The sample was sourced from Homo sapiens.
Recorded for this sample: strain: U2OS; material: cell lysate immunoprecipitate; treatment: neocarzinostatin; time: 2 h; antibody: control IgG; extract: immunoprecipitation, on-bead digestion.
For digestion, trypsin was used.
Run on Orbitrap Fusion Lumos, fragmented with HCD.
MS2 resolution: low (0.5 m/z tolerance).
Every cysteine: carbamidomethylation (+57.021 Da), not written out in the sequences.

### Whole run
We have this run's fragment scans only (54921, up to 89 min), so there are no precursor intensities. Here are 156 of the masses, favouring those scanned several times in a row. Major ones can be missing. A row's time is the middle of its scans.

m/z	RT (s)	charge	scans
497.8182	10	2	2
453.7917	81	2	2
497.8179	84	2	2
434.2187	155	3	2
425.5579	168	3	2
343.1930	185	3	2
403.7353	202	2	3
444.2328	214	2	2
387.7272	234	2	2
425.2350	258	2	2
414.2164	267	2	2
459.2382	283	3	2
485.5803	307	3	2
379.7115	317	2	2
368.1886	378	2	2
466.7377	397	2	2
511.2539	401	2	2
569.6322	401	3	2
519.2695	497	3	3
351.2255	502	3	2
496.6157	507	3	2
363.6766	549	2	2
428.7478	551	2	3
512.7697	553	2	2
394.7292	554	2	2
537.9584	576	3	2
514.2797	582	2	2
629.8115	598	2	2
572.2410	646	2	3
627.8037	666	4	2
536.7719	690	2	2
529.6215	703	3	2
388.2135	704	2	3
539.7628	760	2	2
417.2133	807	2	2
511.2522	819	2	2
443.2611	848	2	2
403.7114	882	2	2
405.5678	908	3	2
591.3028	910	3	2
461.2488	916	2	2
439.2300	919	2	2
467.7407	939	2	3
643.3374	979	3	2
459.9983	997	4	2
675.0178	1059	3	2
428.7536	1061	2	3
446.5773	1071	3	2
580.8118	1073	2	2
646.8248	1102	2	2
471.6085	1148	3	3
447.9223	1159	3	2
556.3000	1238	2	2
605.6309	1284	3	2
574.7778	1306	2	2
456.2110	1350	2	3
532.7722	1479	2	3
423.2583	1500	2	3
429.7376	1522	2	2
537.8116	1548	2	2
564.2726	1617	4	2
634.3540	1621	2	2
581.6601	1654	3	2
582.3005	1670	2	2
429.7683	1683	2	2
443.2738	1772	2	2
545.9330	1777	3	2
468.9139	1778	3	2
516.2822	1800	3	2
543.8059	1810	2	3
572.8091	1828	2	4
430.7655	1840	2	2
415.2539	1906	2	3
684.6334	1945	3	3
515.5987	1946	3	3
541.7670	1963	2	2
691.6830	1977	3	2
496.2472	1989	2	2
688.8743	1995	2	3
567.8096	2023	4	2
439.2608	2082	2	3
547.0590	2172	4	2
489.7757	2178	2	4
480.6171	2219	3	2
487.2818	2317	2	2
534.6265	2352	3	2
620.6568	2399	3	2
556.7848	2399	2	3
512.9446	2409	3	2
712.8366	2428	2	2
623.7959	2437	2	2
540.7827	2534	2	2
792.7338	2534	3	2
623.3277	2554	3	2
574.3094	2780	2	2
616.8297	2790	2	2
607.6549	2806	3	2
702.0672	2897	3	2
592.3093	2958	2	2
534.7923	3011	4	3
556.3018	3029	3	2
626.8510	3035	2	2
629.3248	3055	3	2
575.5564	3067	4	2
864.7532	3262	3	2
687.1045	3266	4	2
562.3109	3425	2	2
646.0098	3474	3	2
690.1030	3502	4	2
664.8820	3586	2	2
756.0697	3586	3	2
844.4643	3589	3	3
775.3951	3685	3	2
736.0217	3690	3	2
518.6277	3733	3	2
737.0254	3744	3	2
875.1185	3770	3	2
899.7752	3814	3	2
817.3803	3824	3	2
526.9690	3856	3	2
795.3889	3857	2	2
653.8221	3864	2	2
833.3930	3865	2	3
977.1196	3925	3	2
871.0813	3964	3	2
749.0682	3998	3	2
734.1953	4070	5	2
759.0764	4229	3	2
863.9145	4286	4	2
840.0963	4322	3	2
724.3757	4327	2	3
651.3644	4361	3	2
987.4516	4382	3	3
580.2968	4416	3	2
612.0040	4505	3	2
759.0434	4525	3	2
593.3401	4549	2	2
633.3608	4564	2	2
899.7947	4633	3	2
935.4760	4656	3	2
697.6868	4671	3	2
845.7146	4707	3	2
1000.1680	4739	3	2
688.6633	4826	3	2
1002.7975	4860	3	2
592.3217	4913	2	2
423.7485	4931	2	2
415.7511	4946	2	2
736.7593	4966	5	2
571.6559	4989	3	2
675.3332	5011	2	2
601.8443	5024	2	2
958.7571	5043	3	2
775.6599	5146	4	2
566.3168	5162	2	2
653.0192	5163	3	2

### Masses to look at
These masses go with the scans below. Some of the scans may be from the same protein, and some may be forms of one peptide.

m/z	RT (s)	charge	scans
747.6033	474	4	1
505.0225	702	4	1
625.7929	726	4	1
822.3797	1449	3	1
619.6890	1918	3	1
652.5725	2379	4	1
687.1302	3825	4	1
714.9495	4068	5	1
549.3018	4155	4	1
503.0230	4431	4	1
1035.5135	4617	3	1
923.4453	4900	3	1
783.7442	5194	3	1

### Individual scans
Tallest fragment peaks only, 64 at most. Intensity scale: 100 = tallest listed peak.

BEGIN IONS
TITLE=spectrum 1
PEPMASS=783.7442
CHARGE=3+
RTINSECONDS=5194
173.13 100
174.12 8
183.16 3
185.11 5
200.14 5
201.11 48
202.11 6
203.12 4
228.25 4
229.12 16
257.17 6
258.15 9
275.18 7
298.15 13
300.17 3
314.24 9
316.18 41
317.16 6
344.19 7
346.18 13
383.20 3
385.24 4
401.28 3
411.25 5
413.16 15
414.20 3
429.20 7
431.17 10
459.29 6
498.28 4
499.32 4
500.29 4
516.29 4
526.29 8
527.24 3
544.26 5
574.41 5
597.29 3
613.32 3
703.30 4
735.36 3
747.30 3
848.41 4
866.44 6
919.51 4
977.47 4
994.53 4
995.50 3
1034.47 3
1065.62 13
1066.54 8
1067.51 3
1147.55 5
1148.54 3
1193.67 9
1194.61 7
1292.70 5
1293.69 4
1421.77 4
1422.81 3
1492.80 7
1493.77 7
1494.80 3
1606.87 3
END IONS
Peak identities: 275.18 = y2 +QK, 346.18 = y3 +A, 459.29 = y4 +I, 574.41 = y5 +D, 703.30 = y6 +E, 866.44 = y7 +Y, 994.53 = y8 +Q, 1065.62 = y9 +A, 1193.67 = y10 +K, 597.29 = y10++, 1292.70 = y11 +V, 1421.77 = y12 +E, 1492.80 = y13 +A, 201.11 = b2 +SL, 316.18 = b3 +D, 429.20 = b4 +L, 544.26 = b5 +D, 257.17 = y2-H2O, 258.15 = y2-NH3, 848.41 = y7-H2O, 977.47 = y8-NH3, 183.16 = b2-H2O, 298.15 = b3-H2O, 411.25 = b4-H2O, 526.29 = b5-H2O, 613.32 = b6-H2O, 173.13 = a2, 401.28 = a4, 516.29 = a5, 527.24 = b5-H2O iso1, 995.50 = y8 iso1, 1066.54 = y9 iso1, 1194.61 = y10 iso1, 1293.69 = y11 iso1, 1422.81 = y12 iso1, 1493.77 = y13 iso1
Shortlist:
- SLDLDSIIAEVKAQYEDIAQK, 99%
Protein: Keratin, type II cytoskeletal 1 (KRT1, P04264) (or a close relative), a common contaminant

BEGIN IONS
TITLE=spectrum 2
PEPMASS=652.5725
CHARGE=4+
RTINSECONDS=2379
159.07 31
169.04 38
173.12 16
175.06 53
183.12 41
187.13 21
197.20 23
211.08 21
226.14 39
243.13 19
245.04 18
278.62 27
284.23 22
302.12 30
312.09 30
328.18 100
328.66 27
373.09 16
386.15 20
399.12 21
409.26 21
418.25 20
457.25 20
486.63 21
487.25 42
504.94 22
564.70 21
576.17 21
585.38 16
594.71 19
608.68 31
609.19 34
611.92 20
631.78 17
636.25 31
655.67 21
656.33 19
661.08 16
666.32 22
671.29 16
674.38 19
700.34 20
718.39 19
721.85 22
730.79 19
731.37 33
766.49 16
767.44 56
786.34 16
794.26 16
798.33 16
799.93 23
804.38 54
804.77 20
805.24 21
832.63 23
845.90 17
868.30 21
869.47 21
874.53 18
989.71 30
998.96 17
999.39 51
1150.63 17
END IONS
Peak identities: 175.06 = y1 +R, 655.67 = y5, 328.18 = y5++, 730.79 = y12++, 804.38 = y13++ +F, 999.39 = y16++ +FNK, 799.93 = y20+++, 211.08 = b2 +LP, 183.12 = a2, 666.32 = y11++ or y16+++
Shortlist:
- LPVDSVFNKFEDEDSDDVPRKR, 99%
Protein: RNA-binding protein 25 (RBM25, P49756)

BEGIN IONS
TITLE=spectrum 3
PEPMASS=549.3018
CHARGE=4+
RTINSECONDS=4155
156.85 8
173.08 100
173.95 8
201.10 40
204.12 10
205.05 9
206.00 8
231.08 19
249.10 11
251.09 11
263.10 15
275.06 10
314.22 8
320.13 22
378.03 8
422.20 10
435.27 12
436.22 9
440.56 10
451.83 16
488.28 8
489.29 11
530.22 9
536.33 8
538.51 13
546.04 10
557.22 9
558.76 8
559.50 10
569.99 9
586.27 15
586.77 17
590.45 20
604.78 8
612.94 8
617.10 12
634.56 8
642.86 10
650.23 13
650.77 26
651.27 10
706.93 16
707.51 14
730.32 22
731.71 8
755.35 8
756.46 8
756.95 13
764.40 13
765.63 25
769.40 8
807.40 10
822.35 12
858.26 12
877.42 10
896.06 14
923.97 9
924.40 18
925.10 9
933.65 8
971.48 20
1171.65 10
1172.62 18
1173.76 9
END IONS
Peak identities: 204.12 = y2 +GK, 488.28 = y4 +KR, 730.32 = y6 +EI, 858.26 = y7 +Q, 971.48 = y8 +L, 1171.65 = y10 +TV, 586.77 = y10++, 650.77 = y11++ +K, 706.93 = y12++ +I, 764.40 = y13++ +D, 924.40 = y16++ +GDF, 201.10 = b2 +AE, 173.08 = a2, 320.13 = a3
Shortlist:
- AEFGDFDIKTVLQEIKRGK, 99%
Protein: PHD finger protein 6 (PHF6, Q8IWS0)

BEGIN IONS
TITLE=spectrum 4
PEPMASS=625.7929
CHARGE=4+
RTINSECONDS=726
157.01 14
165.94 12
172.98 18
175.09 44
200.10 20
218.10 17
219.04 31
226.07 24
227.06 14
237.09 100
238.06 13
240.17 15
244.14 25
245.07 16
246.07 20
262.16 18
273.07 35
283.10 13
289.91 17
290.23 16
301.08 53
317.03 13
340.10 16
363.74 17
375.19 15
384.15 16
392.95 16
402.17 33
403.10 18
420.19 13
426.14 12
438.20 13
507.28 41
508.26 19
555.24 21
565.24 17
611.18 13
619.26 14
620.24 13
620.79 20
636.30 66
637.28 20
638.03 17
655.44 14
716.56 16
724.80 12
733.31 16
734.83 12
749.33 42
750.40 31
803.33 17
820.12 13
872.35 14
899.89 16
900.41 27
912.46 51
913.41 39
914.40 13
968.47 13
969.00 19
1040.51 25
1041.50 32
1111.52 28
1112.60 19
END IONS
Peak identities: 175.09 = y1 +R, 262.16 = y2 +S, 507.28 = y4 +NM, 636.30 = y5 +E, 749.33 = y6 +I, 912.46 = y7 +Y, 1040.51 = y8 +K, 1111.52 = y9 +A, 620.79 = y10++ +K, 820.12 = y14++, 900.41 = y15++ +C, 968.47 = y16++ +H, 402.17 = b3 +TYH, 565.24 = b4 +Y, 283.10 = b4++, 244.14 = y2-H2O, 619.26 = y5-NH3, 384.15 = b3-H2O, 237.09 = a2, 375.19 = y3-H2O or y6++, 508.26 = y4 iso1, 637.28 = y5 iso1, 1112.60 = y9 iso1
Shortlist:
- TYHYHCGVQDKAKYIENMSR, 99%
Protein: PHD finger protein 6 (PHF6, Q8IWS0)

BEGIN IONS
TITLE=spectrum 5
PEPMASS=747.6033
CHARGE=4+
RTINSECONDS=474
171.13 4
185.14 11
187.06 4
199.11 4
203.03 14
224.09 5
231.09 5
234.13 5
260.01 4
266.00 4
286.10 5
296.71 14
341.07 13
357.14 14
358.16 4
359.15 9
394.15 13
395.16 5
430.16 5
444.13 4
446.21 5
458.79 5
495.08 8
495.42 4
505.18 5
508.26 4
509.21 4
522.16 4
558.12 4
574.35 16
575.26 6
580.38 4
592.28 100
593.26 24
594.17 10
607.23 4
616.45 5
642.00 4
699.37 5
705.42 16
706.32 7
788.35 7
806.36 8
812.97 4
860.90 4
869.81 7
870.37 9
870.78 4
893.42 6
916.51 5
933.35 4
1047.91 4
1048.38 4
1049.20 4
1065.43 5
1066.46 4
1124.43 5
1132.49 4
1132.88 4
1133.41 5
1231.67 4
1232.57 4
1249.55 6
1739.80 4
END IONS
Peak identities: 234.13 = y2 +SK, 394.15 = y3 +C, 495.08 = y4 +T, 592.28 = y5 +P, 296.71 = y5++, 705.42 = y6 +L, 806.36 = y7 +T, 893.42 = y8 +S, 1065.43 = y10 +GD, 1249.55 = y12 +PS, 231.09 = b2 +TE, 359.15 = b3 +K, 522.16 = b4 +Y, 916.51 = b7 +EHK, 458.79 = b7++, 1132.49 = b9 +SE, 1231.67 = b10 +V, 1047.91 = b18++, 1232.57 = y12-NH3, 1739.80 = y16-NH3, 341.07 = b3-H2O, 860.90 = b14-H2O++, 203.03 = a2, 574.35 = b14-H2O+++ or y5-H2O, 593.26 = y5 iso1, 706.32 = y6 iso1, 1066.46 = y10 iso1
Shortlist:
- TEKYEHKSEVKTYDPSGDSTLPTCSK, 99%
Protein: Nucleolar protein 58 (NOP58, Q9Y2X3)

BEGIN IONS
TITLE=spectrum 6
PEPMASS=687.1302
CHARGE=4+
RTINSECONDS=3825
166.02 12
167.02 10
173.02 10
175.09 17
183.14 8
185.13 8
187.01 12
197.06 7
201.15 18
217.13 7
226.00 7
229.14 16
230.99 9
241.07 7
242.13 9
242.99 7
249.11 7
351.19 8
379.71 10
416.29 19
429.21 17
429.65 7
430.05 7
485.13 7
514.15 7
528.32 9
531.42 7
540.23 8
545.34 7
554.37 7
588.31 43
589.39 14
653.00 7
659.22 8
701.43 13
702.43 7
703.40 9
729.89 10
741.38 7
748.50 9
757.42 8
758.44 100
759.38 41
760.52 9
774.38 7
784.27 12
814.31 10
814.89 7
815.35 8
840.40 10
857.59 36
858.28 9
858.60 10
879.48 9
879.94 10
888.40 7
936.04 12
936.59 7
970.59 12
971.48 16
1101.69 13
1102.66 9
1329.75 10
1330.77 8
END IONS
Peak identities: 175.09 = y1 +R, 416.29 = y3 +KI, 531.42 = y4 +D, 588.31 = y5 +G, 701.43 = y6 +I, 351.19 = y6++, 758.44 = y7 +G, 379.71 = y7++, 857.59 = y8 +V, 970.59 = y9 +L, 1101.69 = y10 +M, 1329.75 = y12 +EV, 729.89 = y13++ +K, 703.40 = b6, 774.38 = b7 +A, 545.34 = b10++ +TLT, 888.40 = b17++, 741.38 = y7-NH3, 840.40 = y8-NH3, 242.13 = b2-H2O, 971.48 = b9-NH3, 429.21 = y8++ or b8-H2O++, 879.48 = y17++ or b17-H2O++, 936.04 = y18++ or b18-H2O++, 589.39 = y5 iso1, 702.43 = y6 iso1, 759.38 = y7 iso1, 1102.66 = y10 iso1, 1330.77 = y12 iso1
Shortlist:
- QMKSEVATLTAAGKEVMLVGIGDKIR, 99%
Protein: ATP synthase F(1) complex subunit gamma, mitochondrial (ATP5F1C, P36542)

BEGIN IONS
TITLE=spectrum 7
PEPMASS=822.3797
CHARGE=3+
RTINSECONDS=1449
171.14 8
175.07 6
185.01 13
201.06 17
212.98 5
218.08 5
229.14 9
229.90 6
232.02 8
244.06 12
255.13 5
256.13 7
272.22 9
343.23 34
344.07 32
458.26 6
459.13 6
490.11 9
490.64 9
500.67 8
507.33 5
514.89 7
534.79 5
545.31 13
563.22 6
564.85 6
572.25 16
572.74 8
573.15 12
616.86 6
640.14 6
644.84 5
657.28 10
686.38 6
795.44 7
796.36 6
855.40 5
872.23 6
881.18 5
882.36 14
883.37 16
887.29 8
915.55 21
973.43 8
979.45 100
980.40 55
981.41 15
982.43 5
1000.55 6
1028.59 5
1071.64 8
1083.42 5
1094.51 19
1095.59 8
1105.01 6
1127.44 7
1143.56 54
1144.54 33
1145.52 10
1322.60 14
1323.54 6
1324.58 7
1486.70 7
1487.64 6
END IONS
Peak identities: 175.07 = y1 +R, 272.22 = y2 +P, 343.23 = y3 +A, 545.31 = y5 +SD, 795.44 = y7 +SY, 882.36 = y8 +S, 979.45 = y9 +P, 1094.51 = y10 +D, 1322.60 = y12 +PM, 171.14 = b2 +AV, 657.28 = b6, 915.55 = b8 +EE, 1028.59 = b9 +L, 514.89 = b9++, 1143.56 = b10 +D, 572.25 = b10++, 686.38 = b12++ +PM, 1486.70 = b13 +D, 255.13 = y2-NH3, 1000.55 = a9, 980.40 = y9 iso1, 1095.59 = y10 iso1, 1144.54 = b10 iso1, 1323.54 = y12 iso1, 1487.64 = b13 iso1
Shortlist:
- AVSRKDEELDPMDPSSYSDAPR, 99%
Protein: Polyglutamine-binding protein 1 (PQBP1, O60828)

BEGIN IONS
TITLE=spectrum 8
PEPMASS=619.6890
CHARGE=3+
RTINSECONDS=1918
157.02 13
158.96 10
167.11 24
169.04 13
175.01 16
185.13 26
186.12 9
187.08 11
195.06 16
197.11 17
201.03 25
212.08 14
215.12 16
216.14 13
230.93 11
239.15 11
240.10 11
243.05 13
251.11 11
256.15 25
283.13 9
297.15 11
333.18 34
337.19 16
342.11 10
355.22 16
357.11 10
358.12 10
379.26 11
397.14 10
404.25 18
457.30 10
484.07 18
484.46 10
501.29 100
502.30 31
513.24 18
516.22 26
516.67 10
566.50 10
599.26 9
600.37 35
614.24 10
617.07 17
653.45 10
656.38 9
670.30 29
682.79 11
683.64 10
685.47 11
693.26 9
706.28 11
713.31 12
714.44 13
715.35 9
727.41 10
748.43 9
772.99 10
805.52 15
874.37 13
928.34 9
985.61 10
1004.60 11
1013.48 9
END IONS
Peak identities: 333.18 = y3 +SVK, 167.11 = y3++, 404.25 = y4 +A, 501.29 = y5 +P, 251.11 = y5++, 600.37 = y6 +V, 516.22 = b9++, 727.41 = b13++, 1013.48 = b9-H2O, 713.31 = y7 or b6-NH3, 502.30 = y5 iso1
Shortlist:
- MKTQKLDADLLVPASVK, 90%
Protein: PH-interacting protein (PHIP, Q8WWQ0)

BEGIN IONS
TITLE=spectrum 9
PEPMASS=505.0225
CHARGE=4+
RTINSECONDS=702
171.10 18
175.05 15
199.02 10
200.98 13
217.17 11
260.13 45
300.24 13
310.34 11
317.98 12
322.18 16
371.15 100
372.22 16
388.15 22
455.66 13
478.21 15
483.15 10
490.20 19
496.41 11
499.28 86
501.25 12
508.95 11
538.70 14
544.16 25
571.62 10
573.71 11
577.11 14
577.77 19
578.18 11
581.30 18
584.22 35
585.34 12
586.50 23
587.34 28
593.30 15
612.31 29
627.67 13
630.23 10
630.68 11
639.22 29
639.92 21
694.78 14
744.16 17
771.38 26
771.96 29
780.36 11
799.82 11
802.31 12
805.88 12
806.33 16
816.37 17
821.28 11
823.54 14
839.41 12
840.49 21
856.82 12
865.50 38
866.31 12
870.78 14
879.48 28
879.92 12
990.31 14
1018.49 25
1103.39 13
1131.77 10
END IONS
Peak identities: 260.13 = y2 +LK, 639.22 = y11++, 371.15 = b3 +RVD, 499.28 = b4 +Q, 612.31 = b5 +L, 771.38 = b13++, 879.48 = b15++ +SE, 584.22 = a5, 372.22 = b3 iso1
Shortlist:
- RVDQLKSDQSRLDSELK, 75%
Protein: Keratin, type II cytoskeletal 1 (KRT1, P04264) (or a close relative), a common contaminant, if the peptide is right

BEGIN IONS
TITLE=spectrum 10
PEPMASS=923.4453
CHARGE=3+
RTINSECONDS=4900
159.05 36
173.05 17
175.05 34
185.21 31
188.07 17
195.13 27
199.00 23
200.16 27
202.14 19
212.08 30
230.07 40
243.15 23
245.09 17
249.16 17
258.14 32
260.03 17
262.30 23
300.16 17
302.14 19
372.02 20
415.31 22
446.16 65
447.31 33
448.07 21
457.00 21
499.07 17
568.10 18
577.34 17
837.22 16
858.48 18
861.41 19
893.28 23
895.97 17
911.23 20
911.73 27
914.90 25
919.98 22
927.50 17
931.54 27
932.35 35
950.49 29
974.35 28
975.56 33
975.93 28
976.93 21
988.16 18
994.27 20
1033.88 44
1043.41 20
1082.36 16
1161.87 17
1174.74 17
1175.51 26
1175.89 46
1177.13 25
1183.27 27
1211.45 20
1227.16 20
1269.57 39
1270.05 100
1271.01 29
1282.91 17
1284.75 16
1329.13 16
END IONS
Peak identities: 175.05 = y1 +R, 262.30 = y2 +S, 188.07 = y3++ +L, 446.16 = y4 +A, 837.22 = y7 +EFD, 950.49 = y8 +L, 1284.75 = y11 +NGY, 858.48 = y14++ +FRQ, 932.35 = y15++ +F, 975.56 = y16++ +S, 1082.36 = y18++ +VD, 1175.89 = y19++ +W, 1270.05 = y21++ +ST, 230.07 = b2 +TQ, 1161.87 = b19++, 245.09 = y2-NH3, 212.08 = b2-H2O, 300.16 = b3-NH3, 202.14 = a2, 159.05 = imm W
Shortlist:
- TQSTWVDSFFRQNGYLEFDALSR isolated at M+1, 95%
Protein: E3 UFM1-protein ligase 1 (UFL1, O94874)

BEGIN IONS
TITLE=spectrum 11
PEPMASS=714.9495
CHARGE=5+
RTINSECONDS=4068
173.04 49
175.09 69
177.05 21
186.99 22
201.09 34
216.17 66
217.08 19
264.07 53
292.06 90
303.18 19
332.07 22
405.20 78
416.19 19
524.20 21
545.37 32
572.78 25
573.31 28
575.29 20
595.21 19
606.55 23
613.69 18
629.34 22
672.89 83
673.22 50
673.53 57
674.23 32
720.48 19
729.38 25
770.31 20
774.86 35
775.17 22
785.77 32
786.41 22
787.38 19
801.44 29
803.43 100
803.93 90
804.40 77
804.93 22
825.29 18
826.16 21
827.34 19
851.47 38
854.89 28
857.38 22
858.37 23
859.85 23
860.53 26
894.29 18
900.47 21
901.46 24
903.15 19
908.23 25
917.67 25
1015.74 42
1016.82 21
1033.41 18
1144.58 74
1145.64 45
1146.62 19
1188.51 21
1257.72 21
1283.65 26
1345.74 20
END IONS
Peak identities: 175.09 = y1 +R, 303.18 = y2 +K, 416.19 = y3 +I, 545.37 = y4 +E, 673.53 = y5 +K, 801.44 = y6 +Q, 900.47 = y7 +V, 1015.74 = y8 +D, 1144.58 = y9 +E, 572.78 = y9++, 1257.72 = y10 +I, 629.34 = y10++, 672.89 = y11++ +S, 774.86 = y13++ +GF, 803.43 = y14++ +G, 854.89 = y23+++, 292.06 = b2 +CM, 405.20 = b3 +L, 264.07 = a2, 524.20 = a4, 1016.82 = y8 iso1, 1145.64 = y9 iso1
Shortlist:
- CMLFSSALVSSHSDNESLGGFSIEDVQKEIKR, 99%
Protein: PHD finger protein 6 (PHF6, Q8IWS0)

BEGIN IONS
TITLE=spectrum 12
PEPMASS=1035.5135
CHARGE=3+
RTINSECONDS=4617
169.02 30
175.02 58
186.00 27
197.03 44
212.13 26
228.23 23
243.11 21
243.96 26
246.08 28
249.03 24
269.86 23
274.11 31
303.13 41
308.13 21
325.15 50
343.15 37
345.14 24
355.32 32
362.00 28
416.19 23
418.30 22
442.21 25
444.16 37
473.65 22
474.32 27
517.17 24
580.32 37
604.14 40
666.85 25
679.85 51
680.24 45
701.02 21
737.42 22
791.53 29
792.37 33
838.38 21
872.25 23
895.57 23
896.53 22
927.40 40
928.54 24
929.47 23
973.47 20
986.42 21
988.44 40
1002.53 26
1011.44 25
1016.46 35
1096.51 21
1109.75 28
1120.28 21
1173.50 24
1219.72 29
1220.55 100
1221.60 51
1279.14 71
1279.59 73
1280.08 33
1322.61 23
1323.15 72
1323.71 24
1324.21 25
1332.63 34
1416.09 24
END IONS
Peak identities: 175.02 = y1 +R, 246.08 = y2 +A, 418.30 = y4 +AT, 517.17 = y5 +V, 679.85 = y12++, 737.42 = y13++ +D, 838.38 = y15++ +SD, 1016.46 = y19++, 1109.75 = y20++ +W, 1173.50 = y21++ +Q, 1279.59 = y24++ +PGG, 1323.15 = y25++ +S, 1416.09 = y27++ +SV, 274.11 = b2 +CL, 228.23 = y2-H2O, 343.15 = b3-H2O, 442.21 = b4-H2O, 1220.55 = b23-H2O++
Shortlist:
- CLSVSPGGQWLVSGSDDGSLRLWEVATAR isolated at M+1, 98%
Protein: Ribosome biogenesis protein BOP1 (BOP1, Q14137)

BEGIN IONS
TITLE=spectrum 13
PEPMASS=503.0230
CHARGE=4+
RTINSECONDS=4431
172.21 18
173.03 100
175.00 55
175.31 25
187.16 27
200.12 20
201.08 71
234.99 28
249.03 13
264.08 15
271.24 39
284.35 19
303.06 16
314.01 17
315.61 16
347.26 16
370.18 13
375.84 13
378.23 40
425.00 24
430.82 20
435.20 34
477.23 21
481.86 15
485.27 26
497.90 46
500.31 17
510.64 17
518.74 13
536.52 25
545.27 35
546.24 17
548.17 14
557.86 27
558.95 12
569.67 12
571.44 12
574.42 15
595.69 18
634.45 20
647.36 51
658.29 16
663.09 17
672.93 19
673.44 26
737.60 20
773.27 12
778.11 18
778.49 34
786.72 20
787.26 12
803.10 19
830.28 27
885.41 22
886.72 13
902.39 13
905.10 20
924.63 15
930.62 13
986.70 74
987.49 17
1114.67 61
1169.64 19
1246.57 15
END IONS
Relative to scan 3, this peptide measures about 185.12 Da lighter. Recurring here: scan 3's b2. Shifted by that mass, divided by the ion's charge: scan 3's y4 to 303.06 (y2 here), y6 to 545.27 (y4 here), y7 to 673.44 (y5 here), y10 to 986.70 (y8 here), y11++ to 557.86 (y9++ here).
Peak identities: 175.00 = y1 +R, 303.06 = y2 +K, 545.27 = y4 +EI, 673.44 = y5 +Q, 885.41 = y7 +VL, 986.70 = y8 +T, 1114.67 = y9 +K, 557.86 = y9++, 803.10 = y13++, 905.10 = y15++ +FG, 201.08 = b2 +AE, 173.03 = a2, 546.24 = y4 iso1
Shortlist:
- AEFGDFDIKTVLQEIKR, 99%
Protein: PHD finger protein 6 (PHF6, Q8IWS0)

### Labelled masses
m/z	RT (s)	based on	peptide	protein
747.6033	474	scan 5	TEKYEHKSEVKTYDPSGDSTLPTCSK	NOP58
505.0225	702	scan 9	RVDQLKSDQSRLDSELK (uncertain)	KRT1 (or a close relative), a contaminant, if the peptide is right
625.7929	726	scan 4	TYHYHCGVQDKAKYIENMSR	PHF6
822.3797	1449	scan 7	AVSRKDEELDPMDPSSYSDAPR	PQBP1
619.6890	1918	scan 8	MKTQKLDADLLVPASVK	PHIP
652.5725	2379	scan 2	LPVDSVFNKFEDEDSDDVPRKR	RBM25
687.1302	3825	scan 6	QMKSEVATLTAAGKEVMLVGIGDKIR	ATP5F1C
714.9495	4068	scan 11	CMLFSSALVSSHSDNESLGGFSIEDVQKEIKR	PHF6
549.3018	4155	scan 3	AEFGDFDIKTVLQEIKRGK	PHF6
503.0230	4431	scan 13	AEFGDFDIKTVLQEIKR	PHF6
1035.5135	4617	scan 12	CLSVSPGGQWLVSGSDDGSLRLWEVATAR isolated at M+1	BOP1
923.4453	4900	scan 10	TQSTWVDSFFRQNGYLEFDALSR isolated at M+1	UFL1
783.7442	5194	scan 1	SLDLDSIIAEVKAQYEDIAQK	KRT1 (or a close relative), a contaminant

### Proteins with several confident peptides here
- Scans 3, 4, 11 and 13: 4 peptides of PHD finger protein 6 (PHF6, Q8IWS0). These scans cover residues 45-76, 258-276 and 300-319 of its 365 residues.